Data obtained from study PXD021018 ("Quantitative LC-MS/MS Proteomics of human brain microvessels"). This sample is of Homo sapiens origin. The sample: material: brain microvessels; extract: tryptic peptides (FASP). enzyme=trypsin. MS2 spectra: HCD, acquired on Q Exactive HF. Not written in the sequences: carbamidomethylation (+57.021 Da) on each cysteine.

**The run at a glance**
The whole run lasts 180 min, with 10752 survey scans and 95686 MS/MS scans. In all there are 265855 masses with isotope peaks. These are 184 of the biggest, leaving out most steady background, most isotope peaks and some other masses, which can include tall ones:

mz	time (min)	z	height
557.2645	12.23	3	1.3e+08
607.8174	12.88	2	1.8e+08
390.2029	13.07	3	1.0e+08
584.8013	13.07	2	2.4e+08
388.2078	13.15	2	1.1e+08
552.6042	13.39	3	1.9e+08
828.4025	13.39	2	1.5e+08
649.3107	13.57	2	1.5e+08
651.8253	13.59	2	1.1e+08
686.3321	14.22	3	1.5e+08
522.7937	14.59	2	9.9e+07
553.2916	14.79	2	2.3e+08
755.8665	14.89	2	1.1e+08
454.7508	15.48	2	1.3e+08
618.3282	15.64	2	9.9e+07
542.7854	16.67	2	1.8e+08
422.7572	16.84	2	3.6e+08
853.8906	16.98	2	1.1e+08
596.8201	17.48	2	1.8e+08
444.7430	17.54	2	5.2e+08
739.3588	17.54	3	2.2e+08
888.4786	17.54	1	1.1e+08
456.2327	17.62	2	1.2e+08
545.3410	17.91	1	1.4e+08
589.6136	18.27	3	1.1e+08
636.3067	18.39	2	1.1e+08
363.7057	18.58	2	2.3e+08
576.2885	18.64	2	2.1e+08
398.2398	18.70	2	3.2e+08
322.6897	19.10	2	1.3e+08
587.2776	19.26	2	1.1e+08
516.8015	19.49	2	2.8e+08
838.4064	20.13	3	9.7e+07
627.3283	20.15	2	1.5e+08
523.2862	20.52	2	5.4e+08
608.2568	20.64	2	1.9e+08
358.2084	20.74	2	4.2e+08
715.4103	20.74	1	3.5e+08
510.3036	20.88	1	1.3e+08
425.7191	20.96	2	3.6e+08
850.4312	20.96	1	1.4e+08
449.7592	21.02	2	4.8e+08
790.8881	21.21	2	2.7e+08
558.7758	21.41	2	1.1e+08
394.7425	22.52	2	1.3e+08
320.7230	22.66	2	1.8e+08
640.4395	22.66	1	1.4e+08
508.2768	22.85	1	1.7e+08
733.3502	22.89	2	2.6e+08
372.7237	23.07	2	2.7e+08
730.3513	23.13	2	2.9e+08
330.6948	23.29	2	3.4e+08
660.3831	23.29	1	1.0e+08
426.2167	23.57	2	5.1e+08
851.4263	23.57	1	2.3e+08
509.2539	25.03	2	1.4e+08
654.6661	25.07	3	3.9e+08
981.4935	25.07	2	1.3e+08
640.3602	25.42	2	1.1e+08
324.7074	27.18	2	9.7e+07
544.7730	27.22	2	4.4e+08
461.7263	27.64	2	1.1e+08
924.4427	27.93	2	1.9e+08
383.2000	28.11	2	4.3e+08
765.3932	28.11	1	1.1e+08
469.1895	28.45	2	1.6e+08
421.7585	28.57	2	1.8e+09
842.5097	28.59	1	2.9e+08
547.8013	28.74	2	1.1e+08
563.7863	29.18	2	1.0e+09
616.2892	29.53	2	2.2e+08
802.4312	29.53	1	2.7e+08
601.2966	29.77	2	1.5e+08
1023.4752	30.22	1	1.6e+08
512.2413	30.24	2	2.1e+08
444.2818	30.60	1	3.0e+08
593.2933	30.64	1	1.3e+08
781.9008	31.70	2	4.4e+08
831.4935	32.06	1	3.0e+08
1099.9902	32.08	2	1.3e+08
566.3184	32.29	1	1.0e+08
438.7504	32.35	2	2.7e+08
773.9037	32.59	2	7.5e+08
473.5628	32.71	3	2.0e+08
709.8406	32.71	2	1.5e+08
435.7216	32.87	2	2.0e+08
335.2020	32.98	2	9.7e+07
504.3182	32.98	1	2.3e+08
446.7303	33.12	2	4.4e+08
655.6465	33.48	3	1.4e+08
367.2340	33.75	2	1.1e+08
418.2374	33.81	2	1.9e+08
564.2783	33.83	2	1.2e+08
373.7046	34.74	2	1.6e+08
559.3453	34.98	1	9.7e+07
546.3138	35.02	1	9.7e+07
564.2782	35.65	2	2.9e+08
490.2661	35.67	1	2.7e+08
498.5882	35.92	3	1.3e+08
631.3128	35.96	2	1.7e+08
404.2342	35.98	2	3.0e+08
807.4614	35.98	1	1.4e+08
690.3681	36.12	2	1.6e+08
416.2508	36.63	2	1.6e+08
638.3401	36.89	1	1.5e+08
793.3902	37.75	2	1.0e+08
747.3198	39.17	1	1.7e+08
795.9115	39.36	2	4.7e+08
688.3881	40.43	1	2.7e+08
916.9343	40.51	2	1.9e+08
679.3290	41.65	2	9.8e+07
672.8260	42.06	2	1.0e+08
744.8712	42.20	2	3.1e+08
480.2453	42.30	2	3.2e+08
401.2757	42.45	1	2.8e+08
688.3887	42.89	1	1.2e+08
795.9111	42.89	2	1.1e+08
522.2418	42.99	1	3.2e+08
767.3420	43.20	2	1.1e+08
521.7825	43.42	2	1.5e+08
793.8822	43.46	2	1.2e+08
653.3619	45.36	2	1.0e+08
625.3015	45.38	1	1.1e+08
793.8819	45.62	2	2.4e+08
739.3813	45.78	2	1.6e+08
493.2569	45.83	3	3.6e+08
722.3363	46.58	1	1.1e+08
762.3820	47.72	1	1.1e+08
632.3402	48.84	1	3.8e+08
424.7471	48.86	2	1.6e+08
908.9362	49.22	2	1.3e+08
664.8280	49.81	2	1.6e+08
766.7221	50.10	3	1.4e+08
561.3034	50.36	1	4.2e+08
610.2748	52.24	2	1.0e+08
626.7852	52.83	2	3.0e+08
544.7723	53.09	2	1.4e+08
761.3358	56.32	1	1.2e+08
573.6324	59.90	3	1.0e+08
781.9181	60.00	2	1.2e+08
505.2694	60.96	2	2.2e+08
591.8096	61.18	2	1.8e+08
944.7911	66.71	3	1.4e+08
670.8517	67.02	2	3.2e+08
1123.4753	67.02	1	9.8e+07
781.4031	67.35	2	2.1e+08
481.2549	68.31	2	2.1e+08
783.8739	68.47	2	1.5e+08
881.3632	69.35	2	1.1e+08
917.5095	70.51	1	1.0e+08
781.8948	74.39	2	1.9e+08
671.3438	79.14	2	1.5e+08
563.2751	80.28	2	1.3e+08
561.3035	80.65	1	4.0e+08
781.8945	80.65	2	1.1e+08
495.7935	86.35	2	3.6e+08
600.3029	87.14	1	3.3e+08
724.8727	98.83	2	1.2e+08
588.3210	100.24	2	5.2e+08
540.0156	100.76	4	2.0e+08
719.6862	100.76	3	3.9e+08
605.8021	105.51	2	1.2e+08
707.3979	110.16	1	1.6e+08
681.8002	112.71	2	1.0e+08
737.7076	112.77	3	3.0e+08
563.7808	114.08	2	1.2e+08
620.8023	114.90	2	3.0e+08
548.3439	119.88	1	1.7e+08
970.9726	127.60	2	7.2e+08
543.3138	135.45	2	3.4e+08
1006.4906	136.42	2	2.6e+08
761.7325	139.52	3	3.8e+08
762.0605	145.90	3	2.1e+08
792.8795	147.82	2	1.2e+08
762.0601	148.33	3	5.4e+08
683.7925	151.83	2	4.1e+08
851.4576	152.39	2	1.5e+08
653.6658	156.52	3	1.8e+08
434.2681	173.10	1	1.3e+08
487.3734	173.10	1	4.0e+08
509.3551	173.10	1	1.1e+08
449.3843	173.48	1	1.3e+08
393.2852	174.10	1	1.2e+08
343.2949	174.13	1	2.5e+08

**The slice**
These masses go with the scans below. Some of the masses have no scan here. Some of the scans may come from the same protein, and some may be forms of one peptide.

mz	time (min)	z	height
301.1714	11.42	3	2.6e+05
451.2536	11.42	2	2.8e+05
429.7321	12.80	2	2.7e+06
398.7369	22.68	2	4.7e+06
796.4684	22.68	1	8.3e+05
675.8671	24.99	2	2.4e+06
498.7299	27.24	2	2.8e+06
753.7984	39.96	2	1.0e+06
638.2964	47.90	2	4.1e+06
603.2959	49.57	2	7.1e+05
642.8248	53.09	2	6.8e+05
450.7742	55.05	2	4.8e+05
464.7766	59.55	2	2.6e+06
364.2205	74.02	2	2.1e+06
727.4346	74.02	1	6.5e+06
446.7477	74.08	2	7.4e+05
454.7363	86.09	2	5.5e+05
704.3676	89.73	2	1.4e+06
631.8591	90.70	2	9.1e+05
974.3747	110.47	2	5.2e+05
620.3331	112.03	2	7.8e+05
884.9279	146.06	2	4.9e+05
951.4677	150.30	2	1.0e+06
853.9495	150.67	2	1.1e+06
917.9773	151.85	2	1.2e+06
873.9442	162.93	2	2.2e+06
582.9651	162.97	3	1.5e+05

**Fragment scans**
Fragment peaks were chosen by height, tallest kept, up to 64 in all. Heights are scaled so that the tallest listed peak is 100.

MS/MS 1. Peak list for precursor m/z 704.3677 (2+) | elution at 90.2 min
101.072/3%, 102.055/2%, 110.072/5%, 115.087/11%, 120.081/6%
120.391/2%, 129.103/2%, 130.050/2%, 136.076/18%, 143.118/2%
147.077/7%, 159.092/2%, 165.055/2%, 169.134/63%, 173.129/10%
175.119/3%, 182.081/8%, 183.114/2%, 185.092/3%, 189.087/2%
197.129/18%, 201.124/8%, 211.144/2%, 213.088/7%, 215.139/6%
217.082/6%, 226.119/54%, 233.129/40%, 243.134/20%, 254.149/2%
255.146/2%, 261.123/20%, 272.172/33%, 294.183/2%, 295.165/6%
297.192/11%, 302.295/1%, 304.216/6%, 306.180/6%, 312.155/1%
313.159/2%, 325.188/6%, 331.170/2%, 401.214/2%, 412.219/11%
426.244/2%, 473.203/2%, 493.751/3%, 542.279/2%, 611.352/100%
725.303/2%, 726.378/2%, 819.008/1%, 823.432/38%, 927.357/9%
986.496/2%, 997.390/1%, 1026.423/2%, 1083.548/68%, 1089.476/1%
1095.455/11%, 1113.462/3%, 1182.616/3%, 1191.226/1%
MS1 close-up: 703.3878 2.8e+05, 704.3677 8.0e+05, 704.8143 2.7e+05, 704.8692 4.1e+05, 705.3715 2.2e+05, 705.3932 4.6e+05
Peak assignments: y1 175.119; y2 272.172; y3 401.214; y5 611.352; y6 726.378; y7 823.432; y7++ 412.219; y8 986.496; y8++ 493.751; y9 1083.548; y9++ 542.279; y10 1182.616; b3 226.119; b4 325.188; y2-NH3 255.146; a2 101.072; a4 297.192; int. PV-CO 169.134; int. PD-CO 185.092; int. PV 197.129; int. PL 211.144; int. PD 213.088; int. LE-CO 215.139; int. PY-CO 233.129; int. LE 243.134; int. PY 261.123; int. PVP 294.183; int. PYPD 473.203; imm. E 102.055; imm. Y 136.076
Top candidate: GAPVPYPDPLEPR
Assignment confidence: 99%
Protein: Osteocalcin (BGLAP, P02818)

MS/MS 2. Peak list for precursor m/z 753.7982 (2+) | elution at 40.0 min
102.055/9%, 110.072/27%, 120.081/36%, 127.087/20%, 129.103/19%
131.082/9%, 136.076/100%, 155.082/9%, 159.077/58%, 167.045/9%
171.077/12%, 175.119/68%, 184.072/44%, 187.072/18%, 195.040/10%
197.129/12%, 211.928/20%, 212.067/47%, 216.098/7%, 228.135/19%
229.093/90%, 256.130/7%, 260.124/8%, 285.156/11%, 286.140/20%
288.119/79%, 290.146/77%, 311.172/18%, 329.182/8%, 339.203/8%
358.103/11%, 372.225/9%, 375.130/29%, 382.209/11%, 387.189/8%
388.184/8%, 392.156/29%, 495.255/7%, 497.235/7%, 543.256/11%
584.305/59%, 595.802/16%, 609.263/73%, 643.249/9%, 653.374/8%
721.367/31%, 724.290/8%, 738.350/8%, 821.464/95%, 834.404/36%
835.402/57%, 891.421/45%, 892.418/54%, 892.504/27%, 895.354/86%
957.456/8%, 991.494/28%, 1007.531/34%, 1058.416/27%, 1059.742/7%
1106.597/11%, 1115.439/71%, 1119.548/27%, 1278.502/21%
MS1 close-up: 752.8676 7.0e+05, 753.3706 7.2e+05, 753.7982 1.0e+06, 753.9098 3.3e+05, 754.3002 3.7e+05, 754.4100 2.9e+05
Peak assignments: y1 175.119; y2 290.146; y5 609.263; y6 724.290; y8 895.354; y9 1058.416; y10 1115.439; y11 1278.502; b2 229.093; b3 392.156; b2-NH3 212.067; b3-NH3 375.130; imm. F 120.081; imm. Y 136.076
Top candidate: NNYGYGNDGFDDR
Assignment confidence: 99%
Protein: Heterogeneous nuclear ribonucleoprotein H3 (HNRNPH3, P31942)

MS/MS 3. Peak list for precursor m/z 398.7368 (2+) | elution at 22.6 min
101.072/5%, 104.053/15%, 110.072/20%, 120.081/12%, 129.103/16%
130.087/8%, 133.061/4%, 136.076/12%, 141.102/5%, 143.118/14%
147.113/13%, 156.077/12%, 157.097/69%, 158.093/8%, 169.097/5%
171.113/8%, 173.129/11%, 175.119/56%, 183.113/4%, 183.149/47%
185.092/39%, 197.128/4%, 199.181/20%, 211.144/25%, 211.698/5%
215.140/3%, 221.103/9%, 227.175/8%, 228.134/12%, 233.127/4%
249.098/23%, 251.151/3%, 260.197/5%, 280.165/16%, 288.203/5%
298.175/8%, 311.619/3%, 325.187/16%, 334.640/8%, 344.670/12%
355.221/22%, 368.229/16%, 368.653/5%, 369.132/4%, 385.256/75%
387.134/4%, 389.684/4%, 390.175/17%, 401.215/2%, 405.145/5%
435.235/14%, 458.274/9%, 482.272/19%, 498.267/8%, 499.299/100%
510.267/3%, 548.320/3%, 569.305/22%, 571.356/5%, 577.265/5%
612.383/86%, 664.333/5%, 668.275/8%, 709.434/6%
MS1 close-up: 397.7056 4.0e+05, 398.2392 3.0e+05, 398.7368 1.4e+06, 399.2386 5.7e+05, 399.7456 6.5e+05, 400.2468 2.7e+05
Peak assignments: y1 175.119; y2 288.203; y3 385.256; y4 499.299; y5 612.383; y6 709.434; y6++ 355.221; b2 185.092; b3 298.175; y1-NH3 158.093; y3-NH3 368.229; y4-NH3 482.272; b3-H2O 280.165; a2 157.097; int. PL-CO 183.149; int. PL 211.144; int. LN 228.134; int. PLN 325.187
Top candidate: SPLNPIR
Assignment confidence: 99%
Protein: Heterogeneous nuclear ribonucleoprotein H3 (HNRNPH3, P31942)

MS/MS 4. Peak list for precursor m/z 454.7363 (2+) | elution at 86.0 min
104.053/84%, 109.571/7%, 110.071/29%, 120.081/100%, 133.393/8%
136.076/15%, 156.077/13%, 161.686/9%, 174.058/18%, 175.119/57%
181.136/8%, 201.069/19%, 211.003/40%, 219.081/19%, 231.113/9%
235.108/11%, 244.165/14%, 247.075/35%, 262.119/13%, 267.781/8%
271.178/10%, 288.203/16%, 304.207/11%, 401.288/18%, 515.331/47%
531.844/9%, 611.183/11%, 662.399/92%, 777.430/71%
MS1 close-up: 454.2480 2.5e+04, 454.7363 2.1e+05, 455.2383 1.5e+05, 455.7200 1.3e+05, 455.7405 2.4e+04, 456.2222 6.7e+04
Peak assignments: y1 175.119; y4 515.331; y5 662.399; y6 777.430; b2 247.075; a2 219.081; imm. M 104.053; imm. F 120.081
Top candidate: MDFLLNR
Assignment confidence: 75%
Protein: Cell adhesion molecule DSCAM (DSCAM, O60469), if the peptide is right

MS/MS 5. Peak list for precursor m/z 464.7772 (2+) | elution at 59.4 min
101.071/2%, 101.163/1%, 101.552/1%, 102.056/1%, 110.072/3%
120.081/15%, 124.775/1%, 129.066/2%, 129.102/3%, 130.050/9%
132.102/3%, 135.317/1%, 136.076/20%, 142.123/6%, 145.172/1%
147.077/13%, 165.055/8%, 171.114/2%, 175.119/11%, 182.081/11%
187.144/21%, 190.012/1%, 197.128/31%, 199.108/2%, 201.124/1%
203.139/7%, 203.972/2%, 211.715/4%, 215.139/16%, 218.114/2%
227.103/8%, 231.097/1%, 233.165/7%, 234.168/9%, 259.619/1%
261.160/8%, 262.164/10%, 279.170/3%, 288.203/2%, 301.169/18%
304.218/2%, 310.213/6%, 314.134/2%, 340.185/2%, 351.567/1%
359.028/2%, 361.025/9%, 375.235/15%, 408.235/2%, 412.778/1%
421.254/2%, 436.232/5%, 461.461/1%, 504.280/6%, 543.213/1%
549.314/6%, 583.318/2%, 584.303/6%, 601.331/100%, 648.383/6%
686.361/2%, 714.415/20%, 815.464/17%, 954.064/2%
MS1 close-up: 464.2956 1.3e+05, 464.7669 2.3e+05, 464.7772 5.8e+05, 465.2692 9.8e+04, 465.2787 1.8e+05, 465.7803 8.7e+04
Peak assignments: y1 175.119; y2 288.203; y3 375.235; y4 504.280; y5 601.331; y5++ 301.169; y6 714.415; y7 815.464; y7++ 408.235; b2 215.139; y5-H2O 583.318; y5-NH3 584.303; b2-H2O 197.128; b3-H2O 310.213; a2 187.144; int. PE-CO 199.108; int. SL 201.124; int. PE 227.103; int. PES 314.134; int. IPE 340.185; imm. E 102.056
Top candidate: ITIPESLR
Assignment confidence: 99%
Protein: Toll-interacting protein (TOLLIP, Q9H0E2)

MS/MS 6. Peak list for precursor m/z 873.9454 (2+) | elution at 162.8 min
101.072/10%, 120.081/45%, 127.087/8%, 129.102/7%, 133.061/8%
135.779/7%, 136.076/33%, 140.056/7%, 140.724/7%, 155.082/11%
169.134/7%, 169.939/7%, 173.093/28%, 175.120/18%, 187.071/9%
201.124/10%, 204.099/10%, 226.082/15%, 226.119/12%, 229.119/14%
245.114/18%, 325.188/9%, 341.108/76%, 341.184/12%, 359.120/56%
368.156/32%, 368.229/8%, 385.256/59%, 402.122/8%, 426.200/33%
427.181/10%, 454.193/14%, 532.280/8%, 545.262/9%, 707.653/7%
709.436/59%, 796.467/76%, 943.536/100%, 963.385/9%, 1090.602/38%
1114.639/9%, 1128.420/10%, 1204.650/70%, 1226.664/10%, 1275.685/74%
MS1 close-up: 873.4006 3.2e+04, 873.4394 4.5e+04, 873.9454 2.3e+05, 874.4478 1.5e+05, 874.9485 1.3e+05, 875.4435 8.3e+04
Relative to scan 3, the neutral mass is about 950.42 Da heavier. Recurring here: that scan's y1, y3 and y6.
Peak assignments: y1 175.120; y3 385.256; y6 709.436; y7 796.467; y8 943.536; y9 1090.602; y10 1204.650; y11 1275.685; b3 359.120; y3-NH3 368.229; b2-H2O 226.082; b3-H2O 341.108; b4-H2O 454.193; int. DI-CO 201.124; int. DI 229.119; int. PLN 325.188; imm. F 120.081
Top candidate: ENDIANFFSPLNPIR
Assignment confidence: 99%
Protein: Heterogeneous nuclear ribonucleoprotein H3 (HNRNPH3, P31942)

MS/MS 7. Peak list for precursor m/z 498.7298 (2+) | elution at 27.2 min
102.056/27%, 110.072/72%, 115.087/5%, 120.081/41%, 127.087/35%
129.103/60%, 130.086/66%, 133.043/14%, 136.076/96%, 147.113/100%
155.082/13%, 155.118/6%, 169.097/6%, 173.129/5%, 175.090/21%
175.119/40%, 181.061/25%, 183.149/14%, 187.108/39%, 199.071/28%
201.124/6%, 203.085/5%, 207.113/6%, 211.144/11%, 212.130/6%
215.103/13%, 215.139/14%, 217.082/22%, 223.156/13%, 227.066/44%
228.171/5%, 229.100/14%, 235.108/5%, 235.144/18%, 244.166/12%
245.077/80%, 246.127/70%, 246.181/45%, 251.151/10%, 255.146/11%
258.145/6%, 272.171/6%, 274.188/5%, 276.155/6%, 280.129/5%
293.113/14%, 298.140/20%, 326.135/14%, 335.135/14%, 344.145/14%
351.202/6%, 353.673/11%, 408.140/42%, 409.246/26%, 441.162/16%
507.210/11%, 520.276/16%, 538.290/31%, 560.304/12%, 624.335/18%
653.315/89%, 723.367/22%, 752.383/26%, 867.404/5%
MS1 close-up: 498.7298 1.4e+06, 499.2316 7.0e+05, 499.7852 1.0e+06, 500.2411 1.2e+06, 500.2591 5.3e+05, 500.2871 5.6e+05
Peak assignments: y1 147.113; y2 246.181; y3 409.246; y4 538.290; y5 653.315; y6 752.383; y7 867.404; b2 245.077; b3 344.145; y1-H2O 129.103; y1-NH3 130.086; y2-H2O 228.171; y4-H2O 520.276; b2-H2O 227.066; b3-H2O 326.135; b4-H2O 441.162; a1 102.056; a2 217.082; int. DV-CO 187.108; int. DV 215.103; int. EY 293.113; int. DEY 408.140; int. VDEY 507.210; imm. Y 136.076
Top candidate: EDVDEYVK
Assignment confidence: 99%
Protein: Reticulocalbin-2 (RCN2, Q14257)

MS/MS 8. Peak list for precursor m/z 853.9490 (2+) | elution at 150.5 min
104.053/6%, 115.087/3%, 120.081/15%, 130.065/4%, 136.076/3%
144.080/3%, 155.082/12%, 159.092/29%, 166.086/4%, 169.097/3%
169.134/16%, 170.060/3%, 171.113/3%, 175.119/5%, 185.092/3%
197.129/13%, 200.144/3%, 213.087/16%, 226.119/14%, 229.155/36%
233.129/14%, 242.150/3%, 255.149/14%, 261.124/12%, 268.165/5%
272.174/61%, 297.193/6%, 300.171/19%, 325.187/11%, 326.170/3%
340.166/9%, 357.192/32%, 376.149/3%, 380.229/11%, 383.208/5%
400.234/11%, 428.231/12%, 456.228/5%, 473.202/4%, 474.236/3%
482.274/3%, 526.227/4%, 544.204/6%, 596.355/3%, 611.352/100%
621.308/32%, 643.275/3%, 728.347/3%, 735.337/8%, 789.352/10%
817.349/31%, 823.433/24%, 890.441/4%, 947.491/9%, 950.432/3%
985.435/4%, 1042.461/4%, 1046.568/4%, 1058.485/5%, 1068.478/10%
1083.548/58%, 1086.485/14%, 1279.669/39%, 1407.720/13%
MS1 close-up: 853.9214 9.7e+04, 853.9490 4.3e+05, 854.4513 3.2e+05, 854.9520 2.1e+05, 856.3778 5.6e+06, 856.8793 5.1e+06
Relative to scan 1, this peptide measures about 299.16 Da heavier. The peaks in common include scan 1's y1, y2, y5, y7 and y9.
Peak assignments: y1 175.119; y2 272.174; y5 611.352; y7 823.433; y9 1083.548; y11 1279.669; y13 1407.720; b2 300.171; b3 357.192; b4 428.231; y2-NH3 255.149; y3-H2O 383.208; a4 400.234; int. AP 169.097; int. PV-CO 169.134; int. LG 171.113; int. PD-CO 185.092; int. PV 197.129; int. PD 213.087; int. GAP 226.119; int. PY-CO 233.129; int. LGA 242.150; int. PY 261.124; int. APV 268.165; int. GAPV 325.187; int. DPL 326.170; int. YPD 376.149; int. PYPD 473.202; imm. Y 136.076; imm. W 159.092
Top candidate: WLGAPVPYPDPLEPR
Assignment confidence: 99%
Protein: Osteocalcin (BGLAP, P02818)

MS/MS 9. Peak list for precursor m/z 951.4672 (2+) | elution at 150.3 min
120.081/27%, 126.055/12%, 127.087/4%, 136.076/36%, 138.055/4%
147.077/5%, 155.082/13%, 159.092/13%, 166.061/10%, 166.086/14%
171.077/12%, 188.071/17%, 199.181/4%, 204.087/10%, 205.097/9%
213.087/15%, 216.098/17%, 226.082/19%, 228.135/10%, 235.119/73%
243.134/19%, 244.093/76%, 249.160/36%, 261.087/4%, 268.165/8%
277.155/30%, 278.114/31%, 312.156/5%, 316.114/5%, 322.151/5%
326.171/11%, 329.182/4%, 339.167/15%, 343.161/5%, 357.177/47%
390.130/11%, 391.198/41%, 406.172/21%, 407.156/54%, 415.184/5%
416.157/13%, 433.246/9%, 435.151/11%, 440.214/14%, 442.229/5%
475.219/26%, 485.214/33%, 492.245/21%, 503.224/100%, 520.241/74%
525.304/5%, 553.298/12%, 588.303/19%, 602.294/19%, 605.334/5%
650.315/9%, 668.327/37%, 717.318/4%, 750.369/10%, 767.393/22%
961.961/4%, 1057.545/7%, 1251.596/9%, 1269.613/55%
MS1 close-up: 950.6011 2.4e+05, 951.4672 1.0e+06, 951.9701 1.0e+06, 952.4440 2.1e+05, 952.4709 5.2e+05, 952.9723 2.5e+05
Peak assignments: y3 406.172; y4 503.224; y5 602.294; y6 717.318; y11 1269.613; b2 277.155; b3 391.198; b4 520.241; y4-H2O 485.214; y11-H2O 1251.596; a2 249.160; a4 492.245; int. DVP 312.156; int. PHS 322.151; int. IPD 326.171; int. NEI-H2O 339.167; int. DIN 343.161; int. NEI 357.177; int. YNE 407.156; int. PDIN 440.214; int. NLDV 442.229; int. PDINL 553.298; int. PDINLD 668.327; imm. Y 136.076
Top candidate: IYNEIPDINLDVPHSY
Assignment confidence: 99%
Protein: Programmed cell death protein 4 (PDCD4, Q53EL6)

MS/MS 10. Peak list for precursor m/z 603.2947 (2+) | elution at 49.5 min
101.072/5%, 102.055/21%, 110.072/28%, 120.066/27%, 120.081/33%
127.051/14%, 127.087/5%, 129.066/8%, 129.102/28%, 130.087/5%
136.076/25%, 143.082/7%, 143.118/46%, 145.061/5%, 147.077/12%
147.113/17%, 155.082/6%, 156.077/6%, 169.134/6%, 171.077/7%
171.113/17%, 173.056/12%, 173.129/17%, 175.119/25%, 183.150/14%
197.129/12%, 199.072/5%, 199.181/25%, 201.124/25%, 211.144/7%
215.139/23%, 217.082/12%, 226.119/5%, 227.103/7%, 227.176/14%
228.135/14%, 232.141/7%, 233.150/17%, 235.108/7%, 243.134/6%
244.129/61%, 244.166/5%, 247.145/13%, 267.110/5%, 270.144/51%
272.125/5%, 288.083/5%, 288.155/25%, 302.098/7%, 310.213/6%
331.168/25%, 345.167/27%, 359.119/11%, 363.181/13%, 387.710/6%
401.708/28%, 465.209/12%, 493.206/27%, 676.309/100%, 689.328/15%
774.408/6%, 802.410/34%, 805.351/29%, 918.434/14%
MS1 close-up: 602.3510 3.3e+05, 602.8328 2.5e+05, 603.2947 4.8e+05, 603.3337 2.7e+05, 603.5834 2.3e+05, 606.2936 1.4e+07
Peak assignments: y1 175.119; y2 232.141; y3 363.181; y6 676.309; y7 805.351; y8 918.434; b3 288.155; b3-H2O 270.144; a2 147.077; imm. E 102.055
Top candidate: SSLLEPSEMGR
Assignment confidence: 99%
Protein: V-type proton ATPase 116 kDa subunit a 1 (ATP6V0A1, Q93050)

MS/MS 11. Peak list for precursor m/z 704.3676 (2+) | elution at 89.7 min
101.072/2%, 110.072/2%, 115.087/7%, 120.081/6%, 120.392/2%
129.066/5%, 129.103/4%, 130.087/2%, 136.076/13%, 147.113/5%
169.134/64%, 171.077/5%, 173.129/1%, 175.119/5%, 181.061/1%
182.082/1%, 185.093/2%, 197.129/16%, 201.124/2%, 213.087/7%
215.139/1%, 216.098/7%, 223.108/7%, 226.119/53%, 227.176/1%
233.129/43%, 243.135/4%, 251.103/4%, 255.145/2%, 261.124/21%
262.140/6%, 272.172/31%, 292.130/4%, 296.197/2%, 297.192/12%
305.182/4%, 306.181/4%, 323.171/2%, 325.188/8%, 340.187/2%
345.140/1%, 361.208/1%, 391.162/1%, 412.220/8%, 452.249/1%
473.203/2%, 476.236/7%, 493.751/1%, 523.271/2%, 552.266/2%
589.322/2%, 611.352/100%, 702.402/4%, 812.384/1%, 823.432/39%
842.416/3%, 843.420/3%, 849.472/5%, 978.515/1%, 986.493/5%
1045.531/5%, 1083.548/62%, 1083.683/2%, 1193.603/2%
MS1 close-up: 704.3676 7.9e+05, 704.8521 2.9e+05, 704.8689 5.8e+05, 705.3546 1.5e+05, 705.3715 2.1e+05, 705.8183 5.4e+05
Same precursor as scan 1. Recurring here: scan 1's y1, y2, y5, y7, y7++, y8, y8++ and y9.
Peak assignments: y1 175.119; y2 272.172; y5 611.352; y7 823.432; y7++ 412.220; y8 986.493; y8++ 493.751; y9 1083.548; b2 129.066; b3 226.119; b4 325.188; y2-NH3 255.145; a2 101.072; a4 297.192; int. PV-CO 169.134; int. PD-CO 185.093; int. PV 197.129; int. PD 213.087; int. LE-CO 215.139; int. PY-CO 233.129; int. LE 243.135; int. PY 261.124; int. PLE 340.187; int. PYPD 473.203; int. PDPLE 552.266; imm. Y 136.076
Top candidate: GAPVPYPDPLEPR
Assignment confidence: 99%
Protein: Osteocalcin (BGLAP, P02818)

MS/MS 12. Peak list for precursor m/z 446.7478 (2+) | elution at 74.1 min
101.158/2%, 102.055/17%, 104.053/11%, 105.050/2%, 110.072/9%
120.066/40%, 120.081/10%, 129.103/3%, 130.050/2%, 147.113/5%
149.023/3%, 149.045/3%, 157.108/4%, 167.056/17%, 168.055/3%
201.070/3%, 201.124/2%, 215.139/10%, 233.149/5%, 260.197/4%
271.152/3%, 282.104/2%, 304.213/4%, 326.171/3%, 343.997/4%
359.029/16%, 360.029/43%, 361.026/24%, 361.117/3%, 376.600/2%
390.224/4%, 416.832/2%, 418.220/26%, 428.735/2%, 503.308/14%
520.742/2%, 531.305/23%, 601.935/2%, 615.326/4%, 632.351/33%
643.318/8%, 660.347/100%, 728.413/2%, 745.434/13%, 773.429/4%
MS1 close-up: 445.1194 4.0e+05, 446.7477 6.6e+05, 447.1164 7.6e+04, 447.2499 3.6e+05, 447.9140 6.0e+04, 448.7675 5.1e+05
Peak assignments: y1 120.066; y2 233.149; b2 271.152; b3 418.220; b4 531.305; b5 660.347; b6 773.429; y1-H2O 102.055; y2-H2O 215.139; b5-NH3 643.318; a3 390.224; a4 503.308; a5 632.351; a6 745.434; imm. F 120.081
Top candidate: RNFLELT
Assignment confidence: 98%
Protein: V-type proton ATPase 116 kDa subunit a 1 (ATP6V0A1, Q93050)

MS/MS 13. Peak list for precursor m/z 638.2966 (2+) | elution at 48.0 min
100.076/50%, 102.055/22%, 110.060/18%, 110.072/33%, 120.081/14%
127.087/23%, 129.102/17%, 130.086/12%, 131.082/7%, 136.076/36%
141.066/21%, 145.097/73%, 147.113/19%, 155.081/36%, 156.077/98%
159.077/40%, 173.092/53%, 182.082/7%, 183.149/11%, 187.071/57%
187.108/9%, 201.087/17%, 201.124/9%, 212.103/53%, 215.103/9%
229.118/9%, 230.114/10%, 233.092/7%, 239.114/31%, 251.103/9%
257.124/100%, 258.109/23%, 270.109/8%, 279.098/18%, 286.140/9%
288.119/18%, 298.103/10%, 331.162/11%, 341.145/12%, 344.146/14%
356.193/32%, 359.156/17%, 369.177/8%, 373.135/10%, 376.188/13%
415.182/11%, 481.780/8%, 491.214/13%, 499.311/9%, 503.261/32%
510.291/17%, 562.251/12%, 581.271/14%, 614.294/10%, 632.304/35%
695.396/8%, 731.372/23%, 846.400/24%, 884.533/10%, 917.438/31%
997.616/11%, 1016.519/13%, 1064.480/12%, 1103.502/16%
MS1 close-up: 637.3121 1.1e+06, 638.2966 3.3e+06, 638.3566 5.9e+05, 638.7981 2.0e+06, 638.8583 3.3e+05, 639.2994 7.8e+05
Peak assignments: y1 156.077; y2 257.124; y3 356.193; y4 503.261; y5 632.304; y6 731.372; y7 846.400; y8 917.438; y10 1103.502; b2 173.092; b3 230.114; b4 359.156; y2-H2O 239.114; y5-H2O 614.294; b2-H2O 155.081; b3-H2O 212.103; b4-H2O 341.145; a2 145.097; a4 331.162; int. TG-CO 131.082; int. TG-H2O 141.066; int. TG 159.077; int. GE 187.071; int. DV-CO 187.108; int. EA 201.087; int. VT 201.124; int. DV 215.103; int. VE 229.118; int. GEA 258.109; int. TGE-H2O 270.109; int. ADV 286.140; int. TGE 288.119; int. DVE 344.146; int. GEAD 373.135; int. VEF 376.188; int. EADV 415.182; int. DVEF 491.214; imm. E 102.055; imm. H 110.072; imm. F 120.081
Top candidate: ATGEADVEFVTH
Assignment confidence: 99%
Protein: Heterogeneous nuclear ribonucleoprotein H3 (HNRNPH3, P31942)

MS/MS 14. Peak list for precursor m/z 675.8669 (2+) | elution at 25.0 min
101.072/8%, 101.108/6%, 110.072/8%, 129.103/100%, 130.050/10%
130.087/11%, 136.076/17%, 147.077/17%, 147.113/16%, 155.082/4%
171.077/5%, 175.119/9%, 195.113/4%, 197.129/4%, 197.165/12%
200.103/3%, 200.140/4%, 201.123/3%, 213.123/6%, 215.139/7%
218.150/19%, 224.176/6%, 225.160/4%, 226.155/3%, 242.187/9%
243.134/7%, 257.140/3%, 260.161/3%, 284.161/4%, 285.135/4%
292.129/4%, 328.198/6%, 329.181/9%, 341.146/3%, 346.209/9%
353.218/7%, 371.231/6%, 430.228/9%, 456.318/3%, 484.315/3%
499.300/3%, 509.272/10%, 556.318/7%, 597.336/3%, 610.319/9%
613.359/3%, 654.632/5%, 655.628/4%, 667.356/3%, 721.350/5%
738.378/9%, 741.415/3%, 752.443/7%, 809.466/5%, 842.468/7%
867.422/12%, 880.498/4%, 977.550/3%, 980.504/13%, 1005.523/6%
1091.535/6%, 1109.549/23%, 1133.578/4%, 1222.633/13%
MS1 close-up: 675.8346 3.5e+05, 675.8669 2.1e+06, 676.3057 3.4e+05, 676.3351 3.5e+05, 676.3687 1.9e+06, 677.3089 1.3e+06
Peak assignments: y1 175.119; y6 738.378; y8 980.504; y9 1109.549; y10 1222.633; b2 242.187; b3 371.231; b5 613.359; y6-NH3 721.350; y9-H2O 1091.535; b2-H2O 224.176; b2-NH3 225.160; b3-H2O 353.218; a1 101.108; prec-NH3++ 667.356; imm. Y 136.076
Top candidate: KIEELYASLER
Assignment confidence: 75%
Not ruled out: KIELEYASLER (20%)
Protein: Bridge-like lipid transfer protein family member 2 (BLTP2, Q14667), if the peptide is right

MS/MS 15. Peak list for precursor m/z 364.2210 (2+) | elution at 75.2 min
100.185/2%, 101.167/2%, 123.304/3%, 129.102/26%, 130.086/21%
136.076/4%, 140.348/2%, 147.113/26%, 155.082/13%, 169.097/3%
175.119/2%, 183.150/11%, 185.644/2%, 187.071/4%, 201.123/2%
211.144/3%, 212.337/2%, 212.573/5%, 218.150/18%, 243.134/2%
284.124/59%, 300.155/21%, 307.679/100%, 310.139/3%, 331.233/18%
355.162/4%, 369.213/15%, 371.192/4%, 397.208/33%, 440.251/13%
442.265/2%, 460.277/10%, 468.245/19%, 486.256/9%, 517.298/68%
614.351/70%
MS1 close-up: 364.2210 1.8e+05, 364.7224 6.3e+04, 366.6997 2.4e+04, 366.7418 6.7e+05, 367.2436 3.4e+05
Peak assignments: y1 147.113; y2 218.150; y3 331.233; y4 460.277; y5 517.298; y6 614.351; y6++ 307.679; b2 211.144; b4 397.208; y1-H2O 129.102; y1-NH3 130.086; y2-NH3 201.123; y4-H2O 442.265; a2 183.150; a4 369.213; int. PG 155.082; int. GE 187.071; int. EL 243.134; int. PGE 284.124; int. GEL 300.155; int. GELA 371.192; int. PGELA 468.245
Top candidate: LPGELAK
Assignment confidence: 99%
Protein: Histone H2B type 1-J (H2BC11, P06899) (or a close relative)

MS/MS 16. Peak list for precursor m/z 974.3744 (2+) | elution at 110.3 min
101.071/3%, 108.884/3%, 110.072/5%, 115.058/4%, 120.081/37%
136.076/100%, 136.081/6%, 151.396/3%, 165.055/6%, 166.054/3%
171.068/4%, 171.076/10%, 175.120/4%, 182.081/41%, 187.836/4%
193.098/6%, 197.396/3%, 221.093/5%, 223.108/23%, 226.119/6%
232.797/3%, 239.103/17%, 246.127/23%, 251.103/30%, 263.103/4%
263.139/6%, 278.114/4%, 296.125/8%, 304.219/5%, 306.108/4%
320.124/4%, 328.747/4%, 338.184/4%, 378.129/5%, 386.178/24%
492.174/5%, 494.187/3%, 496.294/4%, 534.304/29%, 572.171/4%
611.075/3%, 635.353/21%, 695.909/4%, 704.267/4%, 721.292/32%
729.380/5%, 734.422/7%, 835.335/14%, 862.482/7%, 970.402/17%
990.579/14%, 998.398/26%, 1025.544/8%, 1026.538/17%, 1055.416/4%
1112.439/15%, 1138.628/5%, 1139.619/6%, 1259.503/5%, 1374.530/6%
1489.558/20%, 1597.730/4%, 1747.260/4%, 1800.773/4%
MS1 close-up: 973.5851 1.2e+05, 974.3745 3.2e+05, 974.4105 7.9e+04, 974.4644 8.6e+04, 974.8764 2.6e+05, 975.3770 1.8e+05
Peak assignments: y1 182.081; y2 239.103; y3 296.125; b4 386.178; b7 721.292; b9 835.335; b10 998.398; b11 1055.416; b12 1112.439; b13 1259.503; b14 1374.530; b15 1489.558; y2-H2O 221.093; y3-H2O 278.114; b7-NH3 704.267; a10 970.402; int. FD 263.103; int. GFD 320.124; int. FDD 378.129; imm. F 120.081; imm. Y 136.076
Top candidate: RGGDGYDGGYGGFDDYGGY
Assignment confidence: 99%
Protein: Heterogeneous nuclear ribonucleoprotein H3 (HNRNPH3, P31942)

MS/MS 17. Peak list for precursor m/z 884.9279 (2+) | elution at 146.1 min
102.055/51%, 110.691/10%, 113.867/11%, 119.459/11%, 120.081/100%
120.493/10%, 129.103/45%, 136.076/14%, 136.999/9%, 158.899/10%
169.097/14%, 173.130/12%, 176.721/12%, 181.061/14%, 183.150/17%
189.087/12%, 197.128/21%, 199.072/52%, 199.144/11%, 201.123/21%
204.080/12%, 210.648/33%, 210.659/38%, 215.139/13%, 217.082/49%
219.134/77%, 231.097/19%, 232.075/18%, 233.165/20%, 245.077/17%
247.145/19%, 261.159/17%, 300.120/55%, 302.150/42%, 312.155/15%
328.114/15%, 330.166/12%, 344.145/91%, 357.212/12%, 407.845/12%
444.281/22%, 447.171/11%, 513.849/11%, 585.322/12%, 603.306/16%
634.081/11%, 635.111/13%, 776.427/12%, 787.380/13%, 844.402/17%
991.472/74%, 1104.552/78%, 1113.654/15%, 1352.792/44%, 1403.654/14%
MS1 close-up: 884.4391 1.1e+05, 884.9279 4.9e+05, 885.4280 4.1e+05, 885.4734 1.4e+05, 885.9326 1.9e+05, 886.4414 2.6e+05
Peak assignments: y2 219.134; b3 357.212; b5 585.322; b7 787.380; b8 844.402; b9 991.472; b10 1104.552; b11++ 603.306; y2-H2O 201.123; y3-H2O 330.166; b13-H2O 1403.654; int. DLD 344.145; int. TESE 447.171; imm. E 102.055; imm. F 120.081
Top candidate: KIDLDSDGFLTESELS
Assignment confidence: 99%
Protein: Reticulocalbin-2 (RCN2, Q14257)

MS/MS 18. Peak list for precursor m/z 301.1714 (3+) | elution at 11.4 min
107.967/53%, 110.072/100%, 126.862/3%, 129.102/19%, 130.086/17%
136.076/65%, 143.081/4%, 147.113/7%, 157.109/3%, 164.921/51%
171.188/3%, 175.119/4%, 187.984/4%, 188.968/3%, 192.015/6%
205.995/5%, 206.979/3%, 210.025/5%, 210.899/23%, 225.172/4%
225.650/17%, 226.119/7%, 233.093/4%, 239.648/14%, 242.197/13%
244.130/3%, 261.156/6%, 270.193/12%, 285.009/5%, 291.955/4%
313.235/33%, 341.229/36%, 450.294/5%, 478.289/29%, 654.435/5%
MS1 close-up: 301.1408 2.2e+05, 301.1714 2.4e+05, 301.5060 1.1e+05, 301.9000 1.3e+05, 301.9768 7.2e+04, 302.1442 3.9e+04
Peak assignments: y1 147.113; y2 261.156; b2 270.193; b3 341.229; b4 478.289; b4++ 239.648; y1-H2O 129.102; y1-NH3 130.086; y2-NH3 244.130; a2 242.197; a3 313.235; a4 450.294; imm. H 110.072; imm. Y 136.076
Top candidate: RLAHYNK
Assignment confidence: 99%
Protein: Histone H2B type 1-J (H2BC11, P06899) (or a close relative)

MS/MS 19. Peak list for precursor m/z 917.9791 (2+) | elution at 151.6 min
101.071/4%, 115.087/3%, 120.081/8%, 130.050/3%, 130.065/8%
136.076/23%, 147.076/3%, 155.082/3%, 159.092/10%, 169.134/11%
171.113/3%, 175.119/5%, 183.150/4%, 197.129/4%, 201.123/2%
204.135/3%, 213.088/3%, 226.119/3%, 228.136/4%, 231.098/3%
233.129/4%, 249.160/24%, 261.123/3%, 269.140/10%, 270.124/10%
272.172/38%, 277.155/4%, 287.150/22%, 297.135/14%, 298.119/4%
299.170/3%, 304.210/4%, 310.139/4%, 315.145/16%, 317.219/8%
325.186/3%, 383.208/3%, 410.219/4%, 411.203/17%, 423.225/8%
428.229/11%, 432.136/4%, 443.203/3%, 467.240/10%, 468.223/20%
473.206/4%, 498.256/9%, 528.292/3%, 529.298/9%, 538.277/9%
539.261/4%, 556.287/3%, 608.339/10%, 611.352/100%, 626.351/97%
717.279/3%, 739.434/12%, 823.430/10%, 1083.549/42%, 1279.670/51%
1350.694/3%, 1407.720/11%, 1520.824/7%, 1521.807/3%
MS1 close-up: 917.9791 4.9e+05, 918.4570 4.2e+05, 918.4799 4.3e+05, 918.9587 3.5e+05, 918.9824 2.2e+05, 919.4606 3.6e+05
Against scan 8, the neutral mass is about 128.06 Da heavier. Shared peaks include scan 8's y1, y2, y5, y7, y9, y11 and y13. Shifted by that mass: that scan's b2 to 428.229 (b3 here), b4 to 556.287 (b5 here).
Peak assignments: y1 175.119; y2 272.172; y5 611.352; y7 823.430; y9 1083.549; y11 1279.670; y12 1350.694; y13 1407.720; b2 315.145; b3 428.229; b5 556.287; b2-H2O 297.135; b2-NH3 298.119; b3-H2O 410.219; b3-NH3 411.203; b4-H2O 467.240; b4-NH3 468.223; b5-H2O 538.277; b5-NH3 539.261; a1 101.071; a2 287.150; a5 528.292; int. PV-CO 169.134; int. LG 171.113; int. PV 197.129; int. PD 213.088; int. GAP 226.119; int. PY-CO 233.129; int. PY 261.123; int. PDP 310.139; int. GAPV 325.186; int. PDPL 423.225; int. PYPD 473.206; imm. Y 136.076; imm. W 159.092
Top candidate: QWLGAPVPYPDPLEPR
Assignment confidence: 99%
Protein: Osteocalcin (BGLAP, P02818)

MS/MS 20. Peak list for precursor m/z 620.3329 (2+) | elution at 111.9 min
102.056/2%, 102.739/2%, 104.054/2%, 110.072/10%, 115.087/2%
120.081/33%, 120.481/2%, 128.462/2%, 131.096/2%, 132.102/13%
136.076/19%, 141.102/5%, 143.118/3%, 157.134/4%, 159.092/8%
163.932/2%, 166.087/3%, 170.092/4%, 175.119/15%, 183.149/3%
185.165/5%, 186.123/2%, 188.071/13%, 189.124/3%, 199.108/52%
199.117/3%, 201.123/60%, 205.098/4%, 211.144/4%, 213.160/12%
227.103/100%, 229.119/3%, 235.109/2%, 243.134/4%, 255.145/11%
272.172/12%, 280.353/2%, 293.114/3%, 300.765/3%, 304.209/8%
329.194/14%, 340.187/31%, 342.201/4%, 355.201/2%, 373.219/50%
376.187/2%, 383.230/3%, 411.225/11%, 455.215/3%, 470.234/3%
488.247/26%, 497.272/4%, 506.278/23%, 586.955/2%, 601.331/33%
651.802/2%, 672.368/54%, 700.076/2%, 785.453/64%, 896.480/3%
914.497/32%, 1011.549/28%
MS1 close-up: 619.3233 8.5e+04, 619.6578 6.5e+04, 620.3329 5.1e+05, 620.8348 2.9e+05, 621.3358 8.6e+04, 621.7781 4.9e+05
Peak assignments: y1 175.119; y2 272.172; y3 373.219; y4 488.247; y5 601.331; y6 672.368; y7 785.453; y8 914.497; y9 1011.549; y9++ 506.278; b2 229.119; b4 455.215; y2-NH3 255.145; y4-H2O 470.234; y8-H2O 896.480; y9-H2O++ 497.272; a2 201.123; int. LP-CO 183.149; int. TP 199.108; int. LP 211.144; int. PE 227.103; int. EL 243.134; int. LPE 340.187; int. PELA 411.225; imm. E 102.056
Top candidate: DLPELALDTPR
Assignment confidence: 99%
Protein: Programmed cell death protein 4 (PDCD4, Q53EL6)

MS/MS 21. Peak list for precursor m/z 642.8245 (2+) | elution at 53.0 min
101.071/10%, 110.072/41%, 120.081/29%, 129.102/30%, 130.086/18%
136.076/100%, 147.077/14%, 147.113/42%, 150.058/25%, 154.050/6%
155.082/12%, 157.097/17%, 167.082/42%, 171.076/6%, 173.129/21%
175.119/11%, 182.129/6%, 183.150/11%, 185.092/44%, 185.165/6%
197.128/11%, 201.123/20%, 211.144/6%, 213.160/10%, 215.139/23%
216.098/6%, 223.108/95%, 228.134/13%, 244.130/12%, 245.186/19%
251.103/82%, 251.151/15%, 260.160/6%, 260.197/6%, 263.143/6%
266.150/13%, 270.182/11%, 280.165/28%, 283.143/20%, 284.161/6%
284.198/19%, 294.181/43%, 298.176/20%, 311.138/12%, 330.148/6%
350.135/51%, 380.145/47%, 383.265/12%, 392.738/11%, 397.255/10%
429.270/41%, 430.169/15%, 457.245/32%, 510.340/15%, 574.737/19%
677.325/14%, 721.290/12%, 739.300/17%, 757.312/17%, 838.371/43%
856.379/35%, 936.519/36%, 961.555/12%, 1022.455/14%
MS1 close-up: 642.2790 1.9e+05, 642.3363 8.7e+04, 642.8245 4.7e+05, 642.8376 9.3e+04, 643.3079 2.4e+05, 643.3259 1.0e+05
Peak assignments: y2 245.186; y4 429.270; b8 757.312; b9 856.379; b8-H2O 739.300; b9-H2O 838.371; b11-H2O 1022.455; imm. H 110.072
Top candidate: GTEHSGSTVPSIL
Assignment confidence: 75%
Protein: V-type proton ATPase 116 kDa subunit a 1 (ATP6V0A1, Q93050), if the peptide is right

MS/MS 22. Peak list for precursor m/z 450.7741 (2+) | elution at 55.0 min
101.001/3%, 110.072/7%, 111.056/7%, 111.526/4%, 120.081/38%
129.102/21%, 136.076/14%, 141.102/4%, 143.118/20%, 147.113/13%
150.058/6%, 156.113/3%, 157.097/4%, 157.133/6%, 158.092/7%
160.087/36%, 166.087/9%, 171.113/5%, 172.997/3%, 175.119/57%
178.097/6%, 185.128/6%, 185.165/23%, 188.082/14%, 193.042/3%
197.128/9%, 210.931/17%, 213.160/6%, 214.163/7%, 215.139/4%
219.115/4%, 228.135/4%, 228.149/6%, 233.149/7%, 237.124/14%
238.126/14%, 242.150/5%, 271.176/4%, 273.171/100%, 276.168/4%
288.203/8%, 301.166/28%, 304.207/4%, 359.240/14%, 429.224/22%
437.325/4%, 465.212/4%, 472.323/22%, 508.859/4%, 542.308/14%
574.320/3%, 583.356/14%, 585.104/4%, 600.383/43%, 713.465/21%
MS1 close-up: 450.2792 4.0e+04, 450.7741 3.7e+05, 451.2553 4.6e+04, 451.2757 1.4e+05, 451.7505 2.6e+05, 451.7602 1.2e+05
Peak assignments: y1 175.119; y2 288.203; y3 359.240; y4 472.323; y5 600.383; b3 301.166; b4 429.224; b5 542.308; y1-NH3 158.092; y2-NH3 271.176; y4-NH3++ 228.149; y5-NH3 583.356; a3 273.171; int. LA-CO 157.133; int. LA 185.128; int. QL 242.150
Top candidate: SGRQLALR
Assignment confidence: 98%
Protein: Bridge-like lipid transfer protein family member 2 (BLTP2, Q14667)

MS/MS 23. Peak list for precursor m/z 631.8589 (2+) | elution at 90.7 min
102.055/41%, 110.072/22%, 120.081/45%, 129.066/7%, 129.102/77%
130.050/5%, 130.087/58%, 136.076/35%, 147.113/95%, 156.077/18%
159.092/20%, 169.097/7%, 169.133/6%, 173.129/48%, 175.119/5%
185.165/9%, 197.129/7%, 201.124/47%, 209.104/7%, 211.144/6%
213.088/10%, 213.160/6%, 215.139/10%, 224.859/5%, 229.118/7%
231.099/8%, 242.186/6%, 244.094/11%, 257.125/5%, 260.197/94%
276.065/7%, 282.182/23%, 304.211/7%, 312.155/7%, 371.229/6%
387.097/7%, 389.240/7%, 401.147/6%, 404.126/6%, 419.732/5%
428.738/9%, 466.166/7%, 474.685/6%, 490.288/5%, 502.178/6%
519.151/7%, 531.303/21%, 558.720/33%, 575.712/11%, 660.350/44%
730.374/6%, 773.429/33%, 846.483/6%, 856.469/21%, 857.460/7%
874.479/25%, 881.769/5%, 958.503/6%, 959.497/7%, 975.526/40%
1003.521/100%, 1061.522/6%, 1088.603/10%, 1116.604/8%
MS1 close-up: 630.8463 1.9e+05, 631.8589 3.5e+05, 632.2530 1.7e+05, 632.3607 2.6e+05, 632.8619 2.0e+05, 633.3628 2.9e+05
Relative to scan 12, the neutral mass is about 370.22 Da heavier. Recurring here: that scan's b4, b5 and b6. Moved by the same mass: scan 12's y1 to 490.288 (y4 here).
Peak assignments: y1 147.113; y2 260.197; y3 389.240; y4 490.288; b4 531.303; b5 660.350; b6 773.429; b7 874.479; b8 1003.521; b9 1116.604; y1-H2O 129.102; y1-NH3 130.087; y2-H2O 242.186; y3-H2O 371.229; y9-H2O 1088.603; b7-H2O 856.469; b7-NH3 857.460; b7-H2O++ 428.738; a7 846.483; a8 975.526; int. LT-H2O 197.129; int. TE-H2O 213.088; int. LT 215.139; int. TE 231.099; imm. E 102.055; imm. F 120.081
Top candidate: RNFLELTELK
Assignment confidence: 99%
Protein: V-type proton ATPase 116 kDa subunit a 1 (ATP6V0A1, Q93050)

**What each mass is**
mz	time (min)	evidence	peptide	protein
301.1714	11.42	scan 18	RLAHYNK	H2BC11 (or a close relative)
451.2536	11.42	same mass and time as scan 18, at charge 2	RLAHYNK	H2BC11 (or a close relative)
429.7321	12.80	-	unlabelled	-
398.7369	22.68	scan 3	SPLNPIR	HNRNPH3
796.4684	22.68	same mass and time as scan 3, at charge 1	SPLNPIR	HNRNPH3
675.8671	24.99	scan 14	KIEELYASLER (uncertain)	BLTP2, if the peptide is right
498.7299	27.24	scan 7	EDVDEYVK	RCN2
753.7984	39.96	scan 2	NNYGYGNDGFDDR	HNRNPH3
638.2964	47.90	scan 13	ATGEADVEFVTH	HNRNPH3
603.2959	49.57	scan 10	SSLLEPSEMGR	ATP6V0A1
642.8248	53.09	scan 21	GTEHSGSTVPSIL (uncertain)	ATP6V0A1, if the peptide is right
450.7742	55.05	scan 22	SGRQLALR	BLTP2
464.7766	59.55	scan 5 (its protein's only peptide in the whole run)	ITIPESLR	TOLLIP (rests on one peptide)
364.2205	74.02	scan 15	LPGELAK	H2BC11 (or a close relative)
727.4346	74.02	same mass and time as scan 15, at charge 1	LPGELAK	H2BC11 (or a close relative)
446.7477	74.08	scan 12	RNFLELT	ATP6V0A1
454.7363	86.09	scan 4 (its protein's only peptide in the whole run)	MDFLLNR (uncertain)	DSCAM, if the peptide is right (rests on one peptide)
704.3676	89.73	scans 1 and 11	GAPVPYPDPLEPR	BGLAP
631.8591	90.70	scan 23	RNFLELTELK	ATP6V0A1
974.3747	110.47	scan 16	RGGDGYDGGYGGFDDYGGY	HNRNPH3
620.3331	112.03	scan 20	DLPELALDTPR	PDCD4
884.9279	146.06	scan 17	KIDLDSDGFLTESELS	RCN2
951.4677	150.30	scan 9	IYNEIPDINLDVPHSY	PDCD4
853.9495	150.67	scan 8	WLGAPVPYPDPLEPR	BGLAP
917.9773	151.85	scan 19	QWLGAPVPYPDPLEPR	BGLAP
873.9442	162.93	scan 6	ENDIANFFSPLNPIR	HNRNPH3
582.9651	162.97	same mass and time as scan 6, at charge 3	ENDIANFFSPLNPIR	HNRNPH3

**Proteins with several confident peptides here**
- Scans 1, 8, 11 and 19: 3 peptides of Osteocalcin (BGLAP, P02818). These scans cover residues 55-70 of its 100 residues.
- Scans 2, 3, 6, 13 and 16: 5 peptides of Heterogeneous nuclear ribonucleoprotein H3 (HNRNPH3, P31942). These scans cover residues 138-169, 208-222 and 233-244 of its 346 residues.
- Scans 7 and 17: 2 peptides of Reticulocalbin-2 (RCN2, Q14257). These scans cover residues 49-56 and 72-87 of its 317 residues.
- Scans 9 and 20: 2 peptides of Programmed cell death protein 4 (PDCD4, Q53EL6). These scans cover residues 246-256 and 408-423 of its 469 residues.
- Scans 10, 12 and 23: 3 peptides of V-type proton ATPase 116 kDa subunit a 1 (ATP6V0A1, Q93050). These scans cover residues 120-129 and 152-162 of its 837 residues. Scan 21 may belong here too.
- Scans 15 and 18: 2 peptides of Histone H2B type 1-J (H2BC11, P06899). These scans cover residues 80-86 and 103-109 of its 126 residues. Each could also come from a close relative.